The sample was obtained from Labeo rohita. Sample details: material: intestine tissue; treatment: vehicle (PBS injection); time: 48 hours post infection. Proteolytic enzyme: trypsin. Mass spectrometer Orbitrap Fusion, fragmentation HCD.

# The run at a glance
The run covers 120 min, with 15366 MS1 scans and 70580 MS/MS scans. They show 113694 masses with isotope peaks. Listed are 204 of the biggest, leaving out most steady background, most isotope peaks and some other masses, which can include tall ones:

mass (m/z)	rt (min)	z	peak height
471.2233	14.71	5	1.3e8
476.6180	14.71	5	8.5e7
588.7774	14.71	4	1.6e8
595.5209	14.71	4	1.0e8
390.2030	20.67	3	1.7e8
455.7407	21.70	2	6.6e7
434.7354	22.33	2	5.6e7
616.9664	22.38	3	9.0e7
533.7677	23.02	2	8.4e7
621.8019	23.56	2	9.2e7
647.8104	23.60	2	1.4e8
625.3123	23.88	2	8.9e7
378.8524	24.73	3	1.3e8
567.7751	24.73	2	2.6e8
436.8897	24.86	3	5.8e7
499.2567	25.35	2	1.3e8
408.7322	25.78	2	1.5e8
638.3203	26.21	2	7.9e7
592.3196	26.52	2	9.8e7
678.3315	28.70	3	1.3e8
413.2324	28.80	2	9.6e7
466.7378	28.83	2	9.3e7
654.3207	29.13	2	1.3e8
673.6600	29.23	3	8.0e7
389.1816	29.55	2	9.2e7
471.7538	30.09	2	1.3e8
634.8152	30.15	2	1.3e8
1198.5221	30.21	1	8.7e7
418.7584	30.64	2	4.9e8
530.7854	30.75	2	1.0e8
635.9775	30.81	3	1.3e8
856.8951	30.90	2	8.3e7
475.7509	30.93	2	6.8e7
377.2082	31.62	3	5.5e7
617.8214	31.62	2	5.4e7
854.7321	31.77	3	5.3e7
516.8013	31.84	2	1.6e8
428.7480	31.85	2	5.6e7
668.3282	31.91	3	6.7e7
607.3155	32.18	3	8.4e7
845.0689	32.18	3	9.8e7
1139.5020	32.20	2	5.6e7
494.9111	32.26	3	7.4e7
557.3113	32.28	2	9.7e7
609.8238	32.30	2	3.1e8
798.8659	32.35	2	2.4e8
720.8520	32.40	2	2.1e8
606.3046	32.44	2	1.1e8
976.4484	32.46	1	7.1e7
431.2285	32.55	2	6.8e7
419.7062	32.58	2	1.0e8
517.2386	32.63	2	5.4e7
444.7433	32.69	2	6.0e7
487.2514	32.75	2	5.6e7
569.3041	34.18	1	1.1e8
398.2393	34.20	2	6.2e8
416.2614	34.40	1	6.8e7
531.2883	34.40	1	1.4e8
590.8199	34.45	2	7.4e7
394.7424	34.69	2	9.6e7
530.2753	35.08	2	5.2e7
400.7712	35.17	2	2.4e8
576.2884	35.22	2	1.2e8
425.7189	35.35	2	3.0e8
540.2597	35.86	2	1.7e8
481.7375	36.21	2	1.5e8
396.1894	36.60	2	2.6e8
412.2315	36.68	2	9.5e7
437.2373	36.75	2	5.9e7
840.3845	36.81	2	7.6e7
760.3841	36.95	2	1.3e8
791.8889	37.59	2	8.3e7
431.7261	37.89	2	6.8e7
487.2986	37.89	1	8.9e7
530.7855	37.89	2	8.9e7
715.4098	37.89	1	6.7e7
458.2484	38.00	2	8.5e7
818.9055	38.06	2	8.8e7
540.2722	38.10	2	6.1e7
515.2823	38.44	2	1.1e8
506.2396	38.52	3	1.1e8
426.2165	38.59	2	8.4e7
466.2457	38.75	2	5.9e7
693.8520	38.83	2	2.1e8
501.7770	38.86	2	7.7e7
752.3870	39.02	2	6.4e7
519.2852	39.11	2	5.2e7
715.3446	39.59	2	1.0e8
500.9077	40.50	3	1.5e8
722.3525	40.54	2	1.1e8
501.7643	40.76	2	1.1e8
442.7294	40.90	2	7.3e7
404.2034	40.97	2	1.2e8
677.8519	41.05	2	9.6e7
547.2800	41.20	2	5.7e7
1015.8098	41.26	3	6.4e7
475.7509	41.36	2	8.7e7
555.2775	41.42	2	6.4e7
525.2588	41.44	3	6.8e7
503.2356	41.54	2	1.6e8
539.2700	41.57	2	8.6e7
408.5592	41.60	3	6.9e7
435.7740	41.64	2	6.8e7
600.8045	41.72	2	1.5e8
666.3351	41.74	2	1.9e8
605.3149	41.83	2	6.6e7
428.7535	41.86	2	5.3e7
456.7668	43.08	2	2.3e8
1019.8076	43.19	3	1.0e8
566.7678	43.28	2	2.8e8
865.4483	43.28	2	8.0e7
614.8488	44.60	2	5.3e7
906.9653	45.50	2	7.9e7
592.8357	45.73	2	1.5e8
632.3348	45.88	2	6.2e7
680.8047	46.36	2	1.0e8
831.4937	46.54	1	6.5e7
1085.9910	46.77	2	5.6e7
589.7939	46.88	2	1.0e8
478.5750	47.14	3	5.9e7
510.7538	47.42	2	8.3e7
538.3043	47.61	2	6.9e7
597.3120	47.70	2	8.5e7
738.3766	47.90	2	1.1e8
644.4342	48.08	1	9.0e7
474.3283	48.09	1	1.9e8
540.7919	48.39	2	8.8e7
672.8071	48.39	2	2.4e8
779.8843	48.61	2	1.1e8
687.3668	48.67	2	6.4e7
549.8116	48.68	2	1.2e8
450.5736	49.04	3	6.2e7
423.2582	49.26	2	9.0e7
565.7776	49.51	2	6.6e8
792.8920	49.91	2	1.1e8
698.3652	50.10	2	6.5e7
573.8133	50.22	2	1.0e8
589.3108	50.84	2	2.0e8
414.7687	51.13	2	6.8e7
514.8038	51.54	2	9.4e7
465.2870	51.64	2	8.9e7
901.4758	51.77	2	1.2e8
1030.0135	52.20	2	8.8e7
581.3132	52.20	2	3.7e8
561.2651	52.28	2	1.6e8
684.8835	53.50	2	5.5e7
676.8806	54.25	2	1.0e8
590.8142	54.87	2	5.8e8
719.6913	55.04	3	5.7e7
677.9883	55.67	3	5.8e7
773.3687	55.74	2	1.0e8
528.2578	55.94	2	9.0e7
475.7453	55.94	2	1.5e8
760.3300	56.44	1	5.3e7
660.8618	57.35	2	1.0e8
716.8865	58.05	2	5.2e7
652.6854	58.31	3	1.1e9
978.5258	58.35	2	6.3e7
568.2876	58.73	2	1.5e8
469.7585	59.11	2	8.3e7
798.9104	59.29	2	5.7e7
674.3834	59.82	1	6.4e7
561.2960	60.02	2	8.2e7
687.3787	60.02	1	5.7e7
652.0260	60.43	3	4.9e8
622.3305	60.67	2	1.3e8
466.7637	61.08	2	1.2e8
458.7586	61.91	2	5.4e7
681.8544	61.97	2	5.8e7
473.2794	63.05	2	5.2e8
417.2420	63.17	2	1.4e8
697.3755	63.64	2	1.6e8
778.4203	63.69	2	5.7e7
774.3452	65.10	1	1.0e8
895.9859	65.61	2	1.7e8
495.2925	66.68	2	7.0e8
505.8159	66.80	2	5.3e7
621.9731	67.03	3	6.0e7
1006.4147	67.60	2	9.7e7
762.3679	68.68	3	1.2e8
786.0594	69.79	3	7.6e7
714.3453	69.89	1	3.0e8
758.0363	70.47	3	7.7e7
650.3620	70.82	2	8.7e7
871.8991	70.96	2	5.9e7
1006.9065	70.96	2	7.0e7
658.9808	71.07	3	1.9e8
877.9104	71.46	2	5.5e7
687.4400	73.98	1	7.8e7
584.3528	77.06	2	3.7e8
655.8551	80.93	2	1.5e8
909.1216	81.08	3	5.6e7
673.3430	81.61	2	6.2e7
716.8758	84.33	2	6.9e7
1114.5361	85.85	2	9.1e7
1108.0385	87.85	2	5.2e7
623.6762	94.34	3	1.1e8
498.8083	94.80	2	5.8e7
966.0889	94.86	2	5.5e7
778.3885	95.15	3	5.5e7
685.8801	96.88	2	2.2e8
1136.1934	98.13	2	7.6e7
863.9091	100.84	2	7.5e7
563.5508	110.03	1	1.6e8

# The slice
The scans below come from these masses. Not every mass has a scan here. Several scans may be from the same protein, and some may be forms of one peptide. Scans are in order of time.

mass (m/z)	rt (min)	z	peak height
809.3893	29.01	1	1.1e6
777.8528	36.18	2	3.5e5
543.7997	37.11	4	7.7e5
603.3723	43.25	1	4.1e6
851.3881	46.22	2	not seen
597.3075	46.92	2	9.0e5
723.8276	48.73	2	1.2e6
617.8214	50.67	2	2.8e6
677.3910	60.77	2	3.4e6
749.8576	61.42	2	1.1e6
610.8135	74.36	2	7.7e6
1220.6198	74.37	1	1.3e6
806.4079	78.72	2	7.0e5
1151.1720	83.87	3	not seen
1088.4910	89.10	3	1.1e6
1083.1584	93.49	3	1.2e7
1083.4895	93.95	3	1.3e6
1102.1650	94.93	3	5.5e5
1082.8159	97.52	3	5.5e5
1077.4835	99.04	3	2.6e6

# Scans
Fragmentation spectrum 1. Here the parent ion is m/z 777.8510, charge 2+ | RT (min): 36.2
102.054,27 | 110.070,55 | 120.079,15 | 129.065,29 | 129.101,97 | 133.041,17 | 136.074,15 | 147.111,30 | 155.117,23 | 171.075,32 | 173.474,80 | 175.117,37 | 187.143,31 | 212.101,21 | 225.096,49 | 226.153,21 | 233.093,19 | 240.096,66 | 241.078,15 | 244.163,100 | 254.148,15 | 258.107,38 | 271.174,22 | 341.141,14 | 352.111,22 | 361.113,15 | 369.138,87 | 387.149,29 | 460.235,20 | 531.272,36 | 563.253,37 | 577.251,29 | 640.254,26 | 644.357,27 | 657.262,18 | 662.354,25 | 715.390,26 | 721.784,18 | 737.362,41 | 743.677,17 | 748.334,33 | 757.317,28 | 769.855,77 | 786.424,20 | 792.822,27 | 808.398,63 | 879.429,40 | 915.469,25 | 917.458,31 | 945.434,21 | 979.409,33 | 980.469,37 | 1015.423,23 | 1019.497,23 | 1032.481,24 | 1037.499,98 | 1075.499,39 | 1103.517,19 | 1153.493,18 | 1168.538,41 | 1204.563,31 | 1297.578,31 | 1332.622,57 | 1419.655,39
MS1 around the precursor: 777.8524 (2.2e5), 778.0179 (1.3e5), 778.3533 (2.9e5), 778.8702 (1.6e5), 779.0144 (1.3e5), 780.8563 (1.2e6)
Candidates:
#1 EQEMGTAASSSSLEK, probability 0.99
Source protein: Actin, cytoplasmic 1 (H4Q32_009896, A0ABQ8MTE9)
Peak labels: 102.05 (a1), 129.10 (y1-H2O), 147.11 (y1), 240.10 (b2-H2O), 241.08 (b2-NH3), 258.11 (b2), 369.14 (b3-H2O), 387.15 (b3), 737.36 (y7), 808.40 (y8), 879.43 (y9), 980.47 (y10), 1019.50 (y11-H2O), 1037.50 (y11), 1168.54 (y12), 1297.58 (y13)

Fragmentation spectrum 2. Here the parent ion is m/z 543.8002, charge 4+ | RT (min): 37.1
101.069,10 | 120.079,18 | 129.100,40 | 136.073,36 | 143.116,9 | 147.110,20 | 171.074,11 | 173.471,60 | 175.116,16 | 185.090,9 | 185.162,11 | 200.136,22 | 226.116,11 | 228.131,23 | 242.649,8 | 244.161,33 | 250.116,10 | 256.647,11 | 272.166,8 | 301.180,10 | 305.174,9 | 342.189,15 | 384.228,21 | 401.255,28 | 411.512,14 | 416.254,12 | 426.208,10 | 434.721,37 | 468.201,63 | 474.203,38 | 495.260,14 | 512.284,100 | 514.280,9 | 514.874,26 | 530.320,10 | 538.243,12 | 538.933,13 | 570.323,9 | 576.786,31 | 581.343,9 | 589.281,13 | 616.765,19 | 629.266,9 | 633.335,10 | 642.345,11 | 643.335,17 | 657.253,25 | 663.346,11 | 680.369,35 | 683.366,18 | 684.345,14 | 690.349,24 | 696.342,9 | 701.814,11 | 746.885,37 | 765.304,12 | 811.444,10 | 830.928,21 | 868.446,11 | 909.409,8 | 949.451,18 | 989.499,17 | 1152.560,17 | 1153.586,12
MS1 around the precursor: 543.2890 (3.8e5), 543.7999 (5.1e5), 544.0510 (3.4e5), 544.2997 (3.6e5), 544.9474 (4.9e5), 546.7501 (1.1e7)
Candidates:
#1 RLNQPAINIYTDKDTGKPK, probability 0.99
Source protein: EMI domain-containing 1-like isoform X2 (ROHU_016474, A0A498NJN8)
Peak labels: 101.07 (imm(Q)), 129.10 (y1-H2O), 136.07 (imm(Y)), 147.11 (y1), 244.16 (y2), 256.65 (b4 2+), 305.17 (b5 2+), 384.23 (b3), 495.26 (y9 2+), 512.28 (b4), 530.32 (y5), 576.79 (y10 2+), 633.34 (y11 2+), 663.35 (b6-NH3), 680.37 (b6), 690.35 (y12 2+), 746.89 (y13 2+), 830.93 (y15 2+), 989.50 (y9), 1152.56 (y10)

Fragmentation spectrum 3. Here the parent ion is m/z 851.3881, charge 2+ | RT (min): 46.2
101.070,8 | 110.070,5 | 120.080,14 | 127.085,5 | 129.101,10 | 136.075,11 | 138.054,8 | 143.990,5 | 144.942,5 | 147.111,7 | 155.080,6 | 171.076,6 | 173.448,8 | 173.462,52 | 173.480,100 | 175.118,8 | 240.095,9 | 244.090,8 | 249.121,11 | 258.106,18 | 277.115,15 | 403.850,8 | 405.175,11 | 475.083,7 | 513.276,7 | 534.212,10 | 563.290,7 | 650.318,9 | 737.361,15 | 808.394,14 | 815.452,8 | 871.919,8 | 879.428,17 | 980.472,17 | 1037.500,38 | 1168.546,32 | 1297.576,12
Relative to scan 1, this peptide measures about 147.07 Da heavier. Shared peaks include scan 1's y1, y7, y8, y9, y10, y11, y12 and y13. Shifted by that mass: that scan's b2 to 405.18 (b3 here), b3 to 534.21 (b4 here).
Candidates:
#1 FEQEMGTAASSSSLEK, probability 0.99
Source protein: Actin, cytoplasmic 1 (H4Q32_009896, A0ABQ8MTE9)
Peak labels: 101.07 (imm(Q)), 120.08 (imm(F)), 129.10 (y1-H2O), 147.11 (y1), 249.12 (a2), 277.12 (b2), 405.18 (b3), 534.21 (b4), 563.29 (y5), 650.32 (y6), 737.36 (y7), 808.39 (y8), 879.43 (y9), 980.47 (y10), 1037.50 (y11), 1168.55 (y12), 1297.58 (y13)

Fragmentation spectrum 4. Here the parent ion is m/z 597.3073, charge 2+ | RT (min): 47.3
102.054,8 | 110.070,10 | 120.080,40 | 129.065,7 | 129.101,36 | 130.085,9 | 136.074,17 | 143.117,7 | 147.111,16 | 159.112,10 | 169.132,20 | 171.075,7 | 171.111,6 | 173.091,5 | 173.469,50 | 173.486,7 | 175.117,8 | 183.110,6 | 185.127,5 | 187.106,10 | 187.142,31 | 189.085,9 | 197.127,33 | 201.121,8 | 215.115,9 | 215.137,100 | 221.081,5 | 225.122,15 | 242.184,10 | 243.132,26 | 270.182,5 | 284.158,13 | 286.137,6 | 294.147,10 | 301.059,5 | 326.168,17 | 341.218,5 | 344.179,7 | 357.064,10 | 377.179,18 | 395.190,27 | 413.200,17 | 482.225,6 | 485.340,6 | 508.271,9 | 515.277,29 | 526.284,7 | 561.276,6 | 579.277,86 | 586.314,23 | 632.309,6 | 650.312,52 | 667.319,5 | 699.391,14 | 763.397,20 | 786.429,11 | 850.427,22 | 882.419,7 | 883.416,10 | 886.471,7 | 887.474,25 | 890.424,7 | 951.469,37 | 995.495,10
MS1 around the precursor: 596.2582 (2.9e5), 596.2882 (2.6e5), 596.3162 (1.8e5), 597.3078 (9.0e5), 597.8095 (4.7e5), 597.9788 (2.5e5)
Candidates:
#1 EITSLAPSTM[Oxidation]K, probability 0.99
Source protein: Actin, cytoplasmic 1 (H4Q32_009896, A0ABQ8MTE9)
Peak labels: 102.05 (a1), 129.10 (y1-H2O), 130.09 (y1-NH3), 147.11 (y1), 171.08 (internal TS-H2O), 183.11 (internal SL-H2O), 185.13 (internal LA), 189.09 (internal TS), 201.12 (internal SL), 215.14 (a2), 225.12 (b2-H2O), 243.13 (b2), 286.14 (internal PST), 294.15 (y2), 326.17 (b3-H2O), 344.18 (b3), 377.18 (y3-H2O), 395.19 (y3), 413.20 (b4-H2O), 482.23 (y4), 515.28 (y5-CH4SO), 526.28 (b5-H2O), 579.28 (y5), 586.31 (y6-CH4SO), 632.31 (y6-H2O), 650.31 (y6), 763.40 (y7), 786.43 (y8-CH4SO), 850.43 (y8), 887.47 (y9-CH4SO), 951.47 (y9)

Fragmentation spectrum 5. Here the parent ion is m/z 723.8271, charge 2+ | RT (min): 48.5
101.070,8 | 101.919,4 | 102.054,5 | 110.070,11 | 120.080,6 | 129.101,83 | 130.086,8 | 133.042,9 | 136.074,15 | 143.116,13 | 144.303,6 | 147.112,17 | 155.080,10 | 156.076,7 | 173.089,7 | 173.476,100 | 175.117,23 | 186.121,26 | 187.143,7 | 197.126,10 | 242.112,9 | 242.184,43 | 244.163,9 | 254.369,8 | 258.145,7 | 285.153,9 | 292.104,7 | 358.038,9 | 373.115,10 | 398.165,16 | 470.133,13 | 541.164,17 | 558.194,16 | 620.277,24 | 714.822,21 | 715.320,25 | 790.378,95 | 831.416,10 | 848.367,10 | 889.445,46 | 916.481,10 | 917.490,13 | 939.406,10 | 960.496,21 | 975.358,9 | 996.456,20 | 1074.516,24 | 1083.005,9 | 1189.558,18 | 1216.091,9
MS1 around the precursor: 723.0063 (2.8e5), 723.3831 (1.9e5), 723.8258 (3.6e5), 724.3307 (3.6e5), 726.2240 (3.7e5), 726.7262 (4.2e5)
Candidates:
#1 C[Carbamidomethyl]PDNAVGLGC[Carbamidomethyl]VER, probability 0.99
Source protein: Nidogen-1 (H4Q32_009617, A0ABQ8M5G1)
Peak labels: 102.05 (imm(E)), 133.04 (a1), 175.12 (y1), 285.15 (internal NAV), 373.12 (b3), 398.17 (internal PDNA), 470.13 (b4-NH3), 541.16 (b5-NH3), 558.19 (b5), 620.28 (y5), 714.82 (parent-H2O 2+), 715.32 (parent-NH3 2+), 790.38 (y7), 889.45 (y8), 960.50 (y9), 1074.52 (y10), 1189.56 (y11)

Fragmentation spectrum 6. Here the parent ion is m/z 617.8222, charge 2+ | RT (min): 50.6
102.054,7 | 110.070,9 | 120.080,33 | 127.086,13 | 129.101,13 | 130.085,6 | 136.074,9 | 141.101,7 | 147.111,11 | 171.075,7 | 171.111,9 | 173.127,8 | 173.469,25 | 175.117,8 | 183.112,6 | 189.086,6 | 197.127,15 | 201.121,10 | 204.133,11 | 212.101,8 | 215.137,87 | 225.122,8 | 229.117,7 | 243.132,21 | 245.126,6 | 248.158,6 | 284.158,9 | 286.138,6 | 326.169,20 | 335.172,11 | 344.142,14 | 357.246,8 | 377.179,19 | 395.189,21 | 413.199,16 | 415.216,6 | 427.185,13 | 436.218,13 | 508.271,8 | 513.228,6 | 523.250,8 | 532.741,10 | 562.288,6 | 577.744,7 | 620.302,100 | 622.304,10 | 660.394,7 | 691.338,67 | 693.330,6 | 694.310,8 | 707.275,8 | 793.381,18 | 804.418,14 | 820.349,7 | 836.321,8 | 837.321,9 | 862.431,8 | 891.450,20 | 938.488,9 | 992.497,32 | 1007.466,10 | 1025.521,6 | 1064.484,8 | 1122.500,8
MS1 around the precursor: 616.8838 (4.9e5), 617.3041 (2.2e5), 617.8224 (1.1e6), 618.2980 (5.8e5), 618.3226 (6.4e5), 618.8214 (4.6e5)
Relative to scan 4, this peptide measures about 41.03 Da heavier. Recurring here: that scan's b2 and y1. Shifted by that mass: that scan's y2 to 335.17, y3 to 436.22, y4 to 523.25, y5 to 620.30, y6 to 691.34.
Candidates:
#1 EITSLAPSTM[Carbamidomethyl]K, probability 0.75
#2 something else, probability 0.25
Source protein: Actin, cytoplasmic 1 (H4Q32_009896, A0ABQ8MTE9), if the peptide is right
Peak labels: 102.05 (a1), 129.10 (y1-H2O), 130.09 (y1-NH3), 147.11 (y1), 171.08 (internal TS-H2O), 173.13 (internal SL-CO), 183.11 (internal SL-H2O), 189.09 (internal TS), 201.12 (internal SL), 215.14 (a2), 225.12 (b2-H2O), 243.13 (b2), 286.14 (internal PST), 326.17 (b3-H2O), 335.17 (y2), 413.20 (b4-H2O), 436.22 (y3), 523.25 (y4), 620.30 (y5), 691.34 (y6), 804.42 (y7), 891.45 (y8), 992.50 (y9)

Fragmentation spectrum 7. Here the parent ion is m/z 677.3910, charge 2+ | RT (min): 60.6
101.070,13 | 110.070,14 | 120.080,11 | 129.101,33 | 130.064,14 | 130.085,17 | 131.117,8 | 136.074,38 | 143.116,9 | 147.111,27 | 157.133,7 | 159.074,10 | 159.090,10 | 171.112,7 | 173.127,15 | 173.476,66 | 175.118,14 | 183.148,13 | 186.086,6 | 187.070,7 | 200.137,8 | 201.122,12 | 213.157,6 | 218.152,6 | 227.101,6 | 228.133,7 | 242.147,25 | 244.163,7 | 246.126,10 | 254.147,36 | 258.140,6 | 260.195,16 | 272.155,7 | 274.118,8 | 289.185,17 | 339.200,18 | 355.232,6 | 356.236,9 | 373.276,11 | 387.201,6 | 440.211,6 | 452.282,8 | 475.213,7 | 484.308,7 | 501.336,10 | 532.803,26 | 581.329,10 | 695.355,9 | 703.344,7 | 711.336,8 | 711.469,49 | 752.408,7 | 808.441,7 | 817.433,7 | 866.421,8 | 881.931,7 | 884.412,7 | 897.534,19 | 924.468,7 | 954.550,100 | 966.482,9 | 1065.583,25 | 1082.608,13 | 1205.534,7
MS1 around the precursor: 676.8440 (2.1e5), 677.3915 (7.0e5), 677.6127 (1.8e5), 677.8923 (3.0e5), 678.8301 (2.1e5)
Candidates:
#1 ASLQGGEPIQIIK, probability 0.99
Source protein: Nidogen-1 (H4Q32_009617, A0ABQ8M5G1)
Peak labels: 101.07 (imm(Q)), 129.10 (y1-H2O), 130.09 (y1-NH3), 147.11 (y1), 159.07 (b2), 173.13 (internal SL-CO), 186.09 (internal QG), 187.07 (internal GE), 201.12 (internal SL), 227.10 (internal EP), 242.15 (internal LQ), 244.16 (a3), 254.15 (b3-H2O), 260.20 (y2), 272.16 (b3), 339.20 (internal PIQ), 355.23 (internal IQI), 356.24 (y6 2+), 373.28 (y3), 440.21 (b5-NH3), 452.28 (internal PIQI), 484.31 (y4-NH3), 501.34 (y4), 532.80 (y10-H2O 2+), 711.47 (y6), 897.53 (y8), 954.55 (y9), 1065.58 (y10-NH3), 1082.61 (y10)

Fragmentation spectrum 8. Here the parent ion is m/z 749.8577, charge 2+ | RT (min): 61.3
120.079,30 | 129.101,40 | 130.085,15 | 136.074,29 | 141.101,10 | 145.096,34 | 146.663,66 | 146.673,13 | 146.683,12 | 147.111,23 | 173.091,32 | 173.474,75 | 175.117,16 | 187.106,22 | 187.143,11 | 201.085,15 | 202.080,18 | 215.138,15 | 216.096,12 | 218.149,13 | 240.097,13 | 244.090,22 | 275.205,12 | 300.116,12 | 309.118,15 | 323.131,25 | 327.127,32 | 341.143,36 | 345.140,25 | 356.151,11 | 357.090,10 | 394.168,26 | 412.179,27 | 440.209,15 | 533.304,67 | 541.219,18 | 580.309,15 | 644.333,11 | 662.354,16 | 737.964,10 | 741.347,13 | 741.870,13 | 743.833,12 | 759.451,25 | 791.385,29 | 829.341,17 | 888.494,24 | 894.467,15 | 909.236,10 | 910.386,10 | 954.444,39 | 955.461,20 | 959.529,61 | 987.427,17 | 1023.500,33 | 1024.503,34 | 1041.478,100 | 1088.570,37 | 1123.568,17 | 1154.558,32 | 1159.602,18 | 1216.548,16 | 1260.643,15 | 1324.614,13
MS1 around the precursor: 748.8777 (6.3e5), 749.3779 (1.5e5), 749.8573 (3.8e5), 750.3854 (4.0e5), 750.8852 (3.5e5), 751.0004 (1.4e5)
Candidates:
#1 GDATLSYEEPAFAK, probability 0.99
Source protein: EMI domain-containing 1-like isoform X2 (ROHU_016474, A0A498NJN8)
Peak labels: 120.08 (imm(F)), 129.10 (y1-H2O), 130.09 (y1-NH3), 136.07 (imm(Y)), 147.11 (y1), 216.10 (a3), 218.15 (y2), 244.09 (b3), 327.13 (b4-H2O), 345.14 (b4), 440.21 (b5-H2O), 533.30 (y5), 644.33 (y6-H2O), 662.35 (y6), 741.35 (parent-NH3 2+), 791.39 (y7), 954.44 (y8), 1041.48 (y9), 1154.56 (y10)

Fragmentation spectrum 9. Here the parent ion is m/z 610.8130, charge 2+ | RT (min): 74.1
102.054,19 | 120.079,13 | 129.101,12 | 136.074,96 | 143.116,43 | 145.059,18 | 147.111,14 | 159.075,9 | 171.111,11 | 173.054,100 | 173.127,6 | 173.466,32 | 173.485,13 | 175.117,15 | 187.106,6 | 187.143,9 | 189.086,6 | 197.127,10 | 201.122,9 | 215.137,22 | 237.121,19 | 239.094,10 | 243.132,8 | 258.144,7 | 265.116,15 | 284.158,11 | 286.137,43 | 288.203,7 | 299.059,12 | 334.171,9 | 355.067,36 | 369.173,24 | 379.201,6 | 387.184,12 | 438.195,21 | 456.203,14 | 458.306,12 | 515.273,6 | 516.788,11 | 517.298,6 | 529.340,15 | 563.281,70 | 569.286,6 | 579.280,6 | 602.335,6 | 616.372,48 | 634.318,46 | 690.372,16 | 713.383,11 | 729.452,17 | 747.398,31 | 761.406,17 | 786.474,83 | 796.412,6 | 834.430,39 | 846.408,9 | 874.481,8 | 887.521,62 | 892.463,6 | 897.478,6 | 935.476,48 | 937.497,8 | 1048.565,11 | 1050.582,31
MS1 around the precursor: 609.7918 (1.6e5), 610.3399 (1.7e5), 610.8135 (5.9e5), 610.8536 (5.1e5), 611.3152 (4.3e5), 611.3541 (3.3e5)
Candidates:
#1 [Carbamyl]-EITSLAPSTMK, probability 0.90
Source protein: Actin, cytoplasmic 1 (H4Q32_009896, A0ABQ8MTE9)
Peak labels: 102.05 (imm(E)), 129.10 (y1-H2O), 145.06 (a1), 147.11 (y1), 173.05 (b1), 258.14 (a2), 286.14 (b2), 369.17 (b3-H2O), 379.20 (y3), 387.18 (b3), 456.20 (b4-H2O), 563.28 (y5), 569.29 (b5-H2O), 634.32 (y6), 747.40 (y7), 834.43 (y8), 935.48 (y9), 1048.57 (y10)

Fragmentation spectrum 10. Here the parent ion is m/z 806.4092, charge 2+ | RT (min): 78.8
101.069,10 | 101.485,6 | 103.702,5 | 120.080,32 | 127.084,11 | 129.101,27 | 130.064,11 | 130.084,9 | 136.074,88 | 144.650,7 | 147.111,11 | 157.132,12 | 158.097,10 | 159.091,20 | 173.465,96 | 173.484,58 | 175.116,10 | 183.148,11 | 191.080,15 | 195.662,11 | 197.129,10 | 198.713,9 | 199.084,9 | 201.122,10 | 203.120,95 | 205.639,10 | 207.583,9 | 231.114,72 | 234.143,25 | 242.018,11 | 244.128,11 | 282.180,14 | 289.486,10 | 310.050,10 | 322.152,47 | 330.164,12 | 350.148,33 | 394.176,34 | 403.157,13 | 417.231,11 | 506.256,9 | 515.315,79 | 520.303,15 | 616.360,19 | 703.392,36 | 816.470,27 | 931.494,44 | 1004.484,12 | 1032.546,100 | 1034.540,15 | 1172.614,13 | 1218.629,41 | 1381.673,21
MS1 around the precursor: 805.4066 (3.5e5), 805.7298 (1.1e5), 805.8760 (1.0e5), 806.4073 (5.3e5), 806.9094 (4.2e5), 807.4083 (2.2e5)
Candidates:
#1 MVYWTDISTPAISK, probability 0.99
Source protein: Nidogen-1 (H4Q32_009617, A0ABQ8M5G1)
Peak labels: 129.10 (y1-H2O), 130.08 (y1-NH3), 136.07 (imm(Y)), 147.11 (y1), 159.09 (imm(W)), 201.12 (internal IS), 203.12 (a2), 231.11 (b2), 234.14 (y2), 282.18 (internal PAI), 322.15 (internal YW-CO), 330.16 (internal TDI), 350.15 (internal YW), 394.18 (b3), 403.16 (internal WTD), 515.32 (y5), 616.36 (y6), 703.39 (y7), 816.47 (y8), 931.49 (y9), 1032.55 (y10), 1218.63 (y11), 1381.67 (y12)

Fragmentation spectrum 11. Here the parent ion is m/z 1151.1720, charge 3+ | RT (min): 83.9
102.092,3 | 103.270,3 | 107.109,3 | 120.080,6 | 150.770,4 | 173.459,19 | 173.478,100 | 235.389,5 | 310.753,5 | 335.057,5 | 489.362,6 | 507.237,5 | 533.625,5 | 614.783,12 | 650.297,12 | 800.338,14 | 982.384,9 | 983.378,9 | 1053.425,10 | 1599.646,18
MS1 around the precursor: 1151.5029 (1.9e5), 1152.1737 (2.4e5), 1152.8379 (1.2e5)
Candidates:
#1 QTFVGHESDINAVC[Carbamidomethyl]FFPSGSAFATGSDDATC[Carbamidomethyl]R, probability 0.60
#2 something else, probability 0.40
Source protein: Guanine nucleotide-binding protein G(I)/G(S)/G(T) subunit beta-2 (H4Q32_002774, A0ABQ8MQN0), if the peptide is right
Peak labels: 120.08 (imm(F)), 507.24 (y4), 614.78 (b11 2+), 650.30 (b12 2+), 800.34 (y16 2+), 982.38 (y9), 1053.43 (y10), 1599.65 (y16)

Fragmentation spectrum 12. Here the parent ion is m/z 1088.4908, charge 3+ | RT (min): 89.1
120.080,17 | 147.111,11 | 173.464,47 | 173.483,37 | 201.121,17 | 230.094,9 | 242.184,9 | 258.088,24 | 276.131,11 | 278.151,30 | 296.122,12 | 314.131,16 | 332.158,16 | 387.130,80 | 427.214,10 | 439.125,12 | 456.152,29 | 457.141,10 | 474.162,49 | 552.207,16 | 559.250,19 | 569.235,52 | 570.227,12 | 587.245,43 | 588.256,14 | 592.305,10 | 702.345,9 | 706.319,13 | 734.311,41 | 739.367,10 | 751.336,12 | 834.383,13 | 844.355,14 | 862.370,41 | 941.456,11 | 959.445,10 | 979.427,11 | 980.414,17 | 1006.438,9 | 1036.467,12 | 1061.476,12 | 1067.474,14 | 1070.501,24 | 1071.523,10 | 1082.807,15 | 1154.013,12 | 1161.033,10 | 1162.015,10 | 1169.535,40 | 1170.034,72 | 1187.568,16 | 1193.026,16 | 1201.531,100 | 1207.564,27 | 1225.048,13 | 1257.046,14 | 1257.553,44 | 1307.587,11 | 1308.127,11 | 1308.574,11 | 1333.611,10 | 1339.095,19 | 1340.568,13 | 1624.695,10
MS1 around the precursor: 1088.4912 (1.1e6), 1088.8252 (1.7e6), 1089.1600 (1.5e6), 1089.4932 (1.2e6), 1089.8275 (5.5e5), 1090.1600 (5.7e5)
Candidates:
#1 C[Carbamidomethyl]PESLFQPSFLGM[Oxidation]ESC[Carbamidomethyl]GIHETTFNSIMK, probability 0.99
Source protein: Actin, cytoplasmic 1 (H4Q32_009896, A0ABQ8MTE9)
Peak labels: 120.08 (imm(F)), 147.11 (y1), 201.12 (internal SL), 230.09 (a2), 258.09 (b2), 276.13 (internal FQ), 278.15 (y2), 296.12 (internal PES-H2O), 314.13 (internal PES), 332.16 (internal PSF), 387.13 (b3), 427.21 (internal PESL), 456.15 (b4-H2O), 474.16 (b4), 559.25 (a5), 569.24 (b5-H2O), 587.25 (b5), 592.31 (y5), 706.32 (a6), 734.31 (b6), 739.37 (y6), 844.36 (b7-H2O), 862.37 (b7), 941.46 (y8), 979.43 (y17 2+), 1070.50 (y9), 1082.81 (parent-NH3 3+), 1169.54 (y21-CH4SO 2+), 1170.03 (y21-CH4SO 2+ isotope), 1193.03 (y21-NH3 2+), 1201.53 (y21 2+), 1207.56 (y10), 1257.05 (y22-NH3 2+), 1339.10 (y23 2+)

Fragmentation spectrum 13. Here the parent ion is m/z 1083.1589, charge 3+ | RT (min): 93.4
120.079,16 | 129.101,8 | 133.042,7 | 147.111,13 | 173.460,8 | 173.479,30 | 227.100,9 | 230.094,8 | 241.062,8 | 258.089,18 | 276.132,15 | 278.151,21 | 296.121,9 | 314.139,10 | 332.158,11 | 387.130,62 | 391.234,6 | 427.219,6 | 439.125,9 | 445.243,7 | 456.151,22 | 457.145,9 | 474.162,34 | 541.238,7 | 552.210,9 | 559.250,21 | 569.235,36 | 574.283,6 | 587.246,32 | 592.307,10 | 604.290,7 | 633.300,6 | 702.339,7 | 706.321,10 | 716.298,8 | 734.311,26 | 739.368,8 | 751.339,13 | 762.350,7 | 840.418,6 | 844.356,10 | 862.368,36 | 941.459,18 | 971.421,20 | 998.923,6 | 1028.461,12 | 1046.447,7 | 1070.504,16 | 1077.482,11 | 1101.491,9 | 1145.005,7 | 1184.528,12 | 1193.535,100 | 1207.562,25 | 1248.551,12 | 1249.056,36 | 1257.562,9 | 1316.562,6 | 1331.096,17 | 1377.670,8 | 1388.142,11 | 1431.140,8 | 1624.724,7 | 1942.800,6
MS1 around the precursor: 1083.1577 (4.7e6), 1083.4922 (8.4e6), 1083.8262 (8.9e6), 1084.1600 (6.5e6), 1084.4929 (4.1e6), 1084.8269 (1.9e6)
Relative to scan 12, the neutral mass is about 16.00 Da lighter. Recurring here: scan 12's b7, y1, y2, y5, y6, y8, y9 and y10. Shifted by that mass, divided by the ion's charge: scan 12's y17 2+ to 971.42, y23 2+ to 1331.10.
Candidates:
#1 C[Carbamidomethyl]PESLFQPSFLGMESC[Carbamidomethyl]GIHETTFNSIMK, probability 0.99
Source protein: Actin, cytoplasmic 1 (H4Q32_009896, A0ABQ8MTE9)
Peak labels: 120.08 (imm(F)), 129.10 (y1-H2O), 133.04 (a1), 147.11 (y1), 227.10 (internal PE), 230.09 (a2), 258.09 (b2), 276.13 (internal FQ), 278.15 (y2), 332.16 (internal PSF), 387.13 (b3), 391.23 (y3), 445.24 (internal PSFL), 456.15 (b4-H2O), 474.16 (b4), 559.25 (a5), 569.24 (b5-H2O), 574.28 (internal PESLF), 587.25 (b5), 592.31 (y5), 604.29 (y10 2+), 633.30 (internal PSFLGM), 702.34 (internal PESLFQ), 716.30 (b6-H2O), 734.31 (b6), 739.37 (y6), 840.42 (y7), 844.36 (b7-H2O), 862.37 (b7), 941.46 (y8), 971.42 (y17 2+), 1046.45 (b9), 1070.50 (y9), 1077.48 (parent-NH3 3+), 1101.49 (y19 2+), 1145.01 (y20 2+), 1184.53 (y21-H2O 2+), 1193.54 (b10), 1207.56 (y10), 1248.55 (y22-H2O 2+), 1249.06 (y22-NH3 2+), 1257.56 (y22 2+), 1331.10 (y23 2+), 1377.67 (y12), 1431.14 (y25 2+), 1624.72 (y14)

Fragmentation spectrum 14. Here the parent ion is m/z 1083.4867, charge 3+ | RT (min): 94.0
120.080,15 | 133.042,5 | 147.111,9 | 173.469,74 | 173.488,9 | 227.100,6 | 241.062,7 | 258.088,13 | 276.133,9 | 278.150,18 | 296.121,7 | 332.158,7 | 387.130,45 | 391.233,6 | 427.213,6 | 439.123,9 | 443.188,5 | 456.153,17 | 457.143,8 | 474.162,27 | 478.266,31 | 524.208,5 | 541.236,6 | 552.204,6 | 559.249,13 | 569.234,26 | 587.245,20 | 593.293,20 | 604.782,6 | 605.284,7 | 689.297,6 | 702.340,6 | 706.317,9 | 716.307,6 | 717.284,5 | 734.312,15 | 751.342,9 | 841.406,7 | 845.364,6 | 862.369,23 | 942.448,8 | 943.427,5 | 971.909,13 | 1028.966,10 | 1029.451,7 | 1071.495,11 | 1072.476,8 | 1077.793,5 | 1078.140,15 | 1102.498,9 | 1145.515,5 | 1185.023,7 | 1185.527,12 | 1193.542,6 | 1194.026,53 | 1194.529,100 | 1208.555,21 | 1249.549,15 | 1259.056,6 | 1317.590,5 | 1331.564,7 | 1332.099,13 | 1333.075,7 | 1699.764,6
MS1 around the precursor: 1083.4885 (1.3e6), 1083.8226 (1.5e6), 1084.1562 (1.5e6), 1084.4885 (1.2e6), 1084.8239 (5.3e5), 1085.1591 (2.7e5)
Against scan 13, the neutral mass is about 0.98 Da heavier. Shared peaks include that scan's b3, b4, b5, b6, b7, y1, y2 and y3. Moved by the same mass: scan 13's y5 to 593.29, y7 to 841.41, y8 to 942.45, y9 to 1071.50, y10 to 1208.56.
Candidates:
#1 C[Carbamidomethyl]PESLFQPSFLGMESC[Carbamidomethyl]GIHETTFN[Deamidated]SIMK, probability 0.99
Source protein: Actin, cytoplasmic 1 (H4Q32_009896, A0ABQ8MTE9)
Peak labels: 120.08 (imm(F)), 133.04 (a1), 147.11 (y1), 227.10 (internal PE), 258.09 (b2), 276.13 (internal FQ), 278.15 (y2), 332.16 (internal PSF), 387.13 (b3), 391.23 (y3), 427.21 (internal PESL), 456.15 (b4-H2O), 474.16 (b4), 478.27 (y4), 559.25 (a5), 569.23 (b5-H2O), 587.25 (b5), 593.29 (y5), 604.78 (y10 2+), 605.28 (y10 2+ isotope), 702.34 (internal PESLFQ), 706.32 (a6), 716.31 (b6-H2O), 734.31 (b6), 841.41 (y7), 862.37 (b7), 942.45 (y8), 971.91 (y17 2+), 1071.50 (y9), 1077.79 (parent-NH3 3+), 1145.52 (y20 2+), 1185.02 (y21-H2O 2+), 1185.53 (y21-NH3 2+), 1194.03 (y21 2+), 1194.53 (y21 2+ isotope), 1208.56 (y10), 1249.55 (y22-NH3 2+)

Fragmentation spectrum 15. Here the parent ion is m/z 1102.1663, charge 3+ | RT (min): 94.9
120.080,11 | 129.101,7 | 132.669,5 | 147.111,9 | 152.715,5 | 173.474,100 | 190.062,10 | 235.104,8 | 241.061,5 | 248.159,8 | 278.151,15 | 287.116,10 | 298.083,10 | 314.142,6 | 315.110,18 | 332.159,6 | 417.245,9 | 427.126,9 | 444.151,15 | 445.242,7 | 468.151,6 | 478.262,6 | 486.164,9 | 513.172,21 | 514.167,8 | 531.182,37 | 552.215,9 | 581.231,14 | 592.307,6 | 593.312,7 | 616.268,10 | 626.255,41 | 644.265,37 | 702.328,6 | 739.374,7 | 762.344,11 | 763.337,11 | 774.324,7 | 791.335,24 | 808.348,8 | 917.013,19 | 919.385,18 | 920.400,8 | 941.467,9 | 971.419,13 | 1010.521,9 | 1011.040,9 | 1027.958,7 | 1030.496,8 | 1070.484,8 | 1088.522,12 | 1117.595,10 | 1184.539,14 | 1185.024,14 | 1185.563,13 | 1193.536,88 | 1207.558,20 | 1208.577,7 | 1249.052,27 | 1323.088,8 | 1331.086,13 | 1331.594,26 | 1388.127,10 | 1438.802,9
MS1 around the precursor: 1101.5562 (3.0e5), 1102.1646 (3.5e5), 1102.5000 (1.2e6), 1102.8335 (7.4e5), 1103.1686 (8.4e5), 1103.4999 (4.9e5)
Relative to scan 13, the neutral mass is about 57.02 Da heavier. The peaks in common include scan 13's y1, y2, y5, y6, y8, y10 and y17 2+. Moved by the same mass: scan 13's b2 to 315.11, b3 to 444.15, b4 to 531.18, b5 to 644.27, b6 to 791.34.
Candidates:
#1 [Carbamidomethyl]-C[Carbamidomethyl]PESLFQPSFLGMESC[Carbamidomethyl]GIHETTFNSIMK, probability 0.75
#2 something else, probability 0.25
Source protein: Actin, cytoplasmic 1 (H4Q32_009896, A0ABQ8MTE9), if the peptide is right
Peak labels: 120.08 (imm(F)), 129.10 (y1-H2O), 147.11 (y1), 190.06 (a1), 235.10 (internal SF), 278.15 (y2), 287.12 (a2), 315.11 (b2), 332.16 (internal PSF), 444.15 (b3), 445.24 (internal PSFL), 478.26 (y4), 513.17 (b4-H2O), 531.18 (b4), 592.31 (y5), 616.27 (a5), 626.26 (b5-H2O), 644.27 (b5), 739.37 (y6), 763.34 (a6), 791.34 (b6), 919.39 (b7), 941.47 (y8), 971.42 (y17 2+), 1027.96 (y18 2+), 1184.54 (y21-H2O 2+), 1185.02 (y21-NH3 2+), 1193.54 (y21 2+), 1207.56 (y10), 1249.05 (y22-NH3 2+)

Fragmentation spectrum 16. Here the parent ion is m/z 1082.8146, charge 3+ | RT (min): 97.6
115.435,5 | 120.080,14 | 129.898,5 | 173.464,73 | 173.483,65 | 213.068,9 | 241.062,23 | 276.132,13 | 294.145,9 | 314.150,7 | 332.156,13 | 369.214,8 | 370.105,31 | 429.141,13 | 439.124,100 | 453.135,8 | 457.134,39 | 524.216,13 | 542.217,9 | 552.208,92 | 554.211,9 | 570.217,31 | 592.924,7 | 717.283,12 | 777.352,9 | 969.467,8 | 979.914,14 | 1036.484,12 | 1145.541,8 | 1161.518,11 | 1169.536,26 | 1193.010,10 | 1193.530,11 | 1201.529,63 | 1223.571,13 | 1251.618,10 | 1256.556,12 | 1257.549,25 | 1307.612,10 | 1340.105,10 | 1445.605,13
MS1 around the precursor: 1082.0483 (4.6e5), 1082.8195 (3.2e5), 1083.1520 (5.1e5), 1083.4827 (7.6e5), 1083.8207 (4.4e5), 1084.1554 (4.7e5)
Candidates:
#1 C[Pyro-carbamidomethyl]PESLFQPSFLGMESC[Carbamidomethyl]GIHETTFNSIM[Oxidation]K, probability 0.40
#2 something else, probability 0.60
Source protein: Actin, cytoplasmic 1 (H4Q32_009896, A0ABQ8MTE9), if the peptide is right
Peak labels: 120.08 (imm(F)), 213.07 (a2), 241.06 (b2), 276.13 (internal FQ), 294.15 (y2), 332.16 (internal PSF), 370.11 (b3), 429.14 (a4), 439.12 (b4-H2O), 457.13 (b4), 552.21 (b5-H2O), 570.22 (b5), 717.28 (b6), 777.35 (y13 2+), 1169.54 (y21-CH4SO 2+), 1193.01 (y21-NH3 2+), 1201.53 (y21 2+), 1223.57 (y10), 1256.56 (y22-H2O 2+)

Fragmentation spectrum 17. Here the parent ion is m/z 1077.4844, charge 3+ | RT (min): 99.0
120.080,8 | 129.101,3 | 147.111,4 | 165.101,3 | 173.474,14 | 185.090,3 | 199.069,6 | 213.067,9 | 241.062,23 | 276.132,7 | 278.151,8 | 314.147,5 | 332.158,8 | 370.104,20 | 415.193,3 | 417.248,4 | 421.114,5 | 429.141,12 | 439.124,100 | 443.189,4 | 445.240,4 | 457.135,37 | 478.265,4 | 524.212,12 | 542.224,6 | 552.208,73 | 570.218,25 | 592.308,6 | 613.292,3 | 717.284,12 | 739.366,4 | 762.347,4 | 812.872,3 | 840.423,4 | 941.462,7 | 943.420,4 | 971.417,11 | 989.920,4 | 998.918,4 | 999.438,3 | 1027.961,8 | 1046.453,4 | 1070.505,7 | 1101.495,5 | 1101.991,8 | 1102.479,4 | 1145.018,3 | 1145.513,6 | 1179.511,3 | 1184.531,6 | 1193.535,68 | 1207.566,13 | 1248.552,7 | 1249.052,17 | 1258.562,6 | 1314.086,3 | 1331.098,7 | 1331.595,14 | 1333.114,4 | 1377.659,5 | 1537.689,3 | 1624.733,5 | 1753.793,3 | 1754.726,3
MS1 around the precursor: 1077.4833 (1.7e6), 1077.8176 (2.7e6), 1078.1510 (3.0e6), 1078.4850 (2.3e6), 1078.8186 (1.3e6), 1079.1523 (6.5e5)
Relative to scan 13, this peptide measures about 17.02 Da lighter. The peaks in common include scan 13's y9, y10, y12, y14, y17 2+, y19 2+, y20 2+ and y23 2+. Shifted by that mass: that scan's b2 to 241.06, b3 to 370.10, b4 to 457.14, b5 to 570.22, b6 to 717.28.
Candidates:
#1 C[Pyro-carbamidomethyl]PESLFQPSFLGMESC[Carbamidomethyl]GIHETTFNSIMK, probability 0.75
#2 something else, probability 0.25
Source protein: Actin, cytoplasmic 1 (H4Q32_009896, A0ABQ8MTE9), if the peptide is right
Peak labels: 120.08 (imm(F)), 129.10 (y1-H2O), 147.11 (y1), 185.09 (internal PS), 213.07 (a2), 241.06 (b2), 276.13 (internal FQ), 278.15 (y2), 314.15 (internal PSF-H2O), 332.16 (internal PSF), 370.10 (b3), 429.14 (a4), 439.12 (b4-H2O), 445.24 (internal PSFL), 457.14 (b4), 478.27 (y4), 542.22 (a5), 552.21 (b5-H2O), 570.22 (b5), 592.31 (y5), 717.28 (b6), 739.37 (y6), 812.87 (y14 2+), 840.42 (y7), 941.46 (y8), 971.42 (y17 2+), 1027.96 (y18 2+), 1070.51 (y9), 1101.50 (y19 2+), 1101.99 (y19 2+ isotope), 1145.02 (y20 2+), 1145.51 (y20 2+ isotope), 1184.53 (y21-H2O 2+), 1193.54 (y21 2+), 1207.57 (y10), 1248.55 (y22-H2O 2+), 1249.05 (y22-NH3 2+), 1331.10 (y23 2+), 1331.60 (y23 2+ isotope), 1377.66 (y12), 1537.69 (y13), 1624.73 (y14)

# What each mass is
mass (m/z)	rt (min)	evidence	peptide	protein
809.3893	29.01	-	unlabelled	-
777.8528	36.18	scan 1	EQEMGTAASSSSLEK	Actin, cytoplasmic 1 (A0ABQ8MTE9)
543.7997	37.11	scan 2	RLNQPAINIYTDKDTGKPK	EMI domain-containing 1-like isoform X2 (A0A498NJN8)
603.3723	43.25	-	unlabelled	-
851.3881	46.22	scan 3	FEQEMGTAASSSSLEK	Actin, cytoplasmic 1 (A0ABQ8MTE9)
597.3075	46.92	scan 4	EITSLAPSTM[Oxidation]K	Actin, cytoplasmic 1 (A0ABQ8MTE9)
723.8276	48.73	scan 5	C[Carbamidomethyl]PDNAVGLGC[Carbamidomethyl]VER	Nidogen-1 (A0ABQ8M5G1)
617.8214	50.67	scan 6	EITSLAPSTM[Carbamidomethyl]K (uncertain)	Actin, cytoplasmic 1 (A0ABQ8MTE9), if the peptide is right
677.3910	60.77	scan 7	ASLQGGEPIQIIK	Nidogen-1 (A0ABQ8M5G1)
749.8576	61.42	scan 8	GDATLSYEEPAFAK	EMI domain-containing 1-like isoform X2 (A0A498NJN8)
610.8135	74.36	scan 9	[Carbamyl]-EITSLAPSTMK	Actin, cytoplasmic 1 (A0ABQ8MTE9)
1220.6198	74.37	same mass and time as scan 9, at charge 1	[Carbamyl]-EITSLAPSTMK	Actin, cytoplasmic 1 (A0ABQ8MTE9)
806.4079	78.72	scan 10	MVYWTDISTPAISK	Nidogen-1 (A0ABQ8M5G1)
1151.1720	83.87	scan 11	QTFVGHESDINAVC[Carbamidomethyl]FFPSGSAFATGSDDATC[Carbamidomethyl]R (uncertain)	Guanine nucleotide-binding protein G(I)/G(S)/G(T) subunit beta-2 (A0ABQ8MQN0), if the peptide is right
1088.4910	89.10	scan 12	C[Carbamidomethyl]PESLFQPSFLGM[Oxidation]ESC[Carbamidomethyl]GIHETTFNSIMK	Actin, cytoplasmic 1 (A0ABQ8MTE9)
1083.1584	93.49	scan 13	C[Carbamidomethyl]PESLFQPSFLGMESC[Carbamidomethyl]GIHETTFNSIMK	Actin, cytoplasmic 1 (A0ABQ8MTE9)
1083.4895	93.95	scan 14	C[Carbamidomethyl]PESLFQPSFLGMESC[Carbamidomethyl]GIHETTFN[Deamidated]SIMK	Actin, cytoplasmic 1 (A0ABQ8MTE9)
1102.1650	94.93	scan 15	[Carbamidomethyl]-C[Carbamidomethyl]PESLFQPSFLGMESC[Carbamidomethyl]GIHETTFNSIMK (uncertain)	Actin, cytoplasmic 1 (A0ABQ8MTE9), if the peptide is right
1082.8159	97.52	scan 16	C[Pyro-carbamidomethyl]PESLFQPSFLGMESC[Carbamidomethyl]GIHETTFNSIM[Oxidation]K (only a guess)	Actin, cytoplasmic 1 (A0ABQ8MTE9), if the peptide is right
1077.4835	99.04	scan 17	C[Pyro-carbamidomethyl]PESLFQPSFLGMESC[Carbamidomethyl]GIHETTFNSIMK (uncertain)	Actin, cytoplasmic 1 (A0ABQ8MTE9), if the peptide is right

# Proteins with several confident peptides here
- Scans 1, 3, 4, 9, 12, 13 and 14: 4 peptides of Actin, cytoplasmic 1 (H4Q32_009896, A0ABQ8MTE9). These scans cover residues 277-292, 311-338 and 370-380 of its 429 residues. Scans 6, 15, 16 and 17 may belong here too.
- Scans 2 and 8: 2 peptides of EMI domain-containing 1-like isoform X2 (ROHU_016474, A0A498NJN8). These scans cover residues 730-762 of its 965 residues.
- Scans 5, 7 and 10: 3 peptides of Nidogen-1 (H4Q32_009617, A0ABQ8M5G1). These scans cover residues 886-912 and 1099-1111 of its 1115 residues.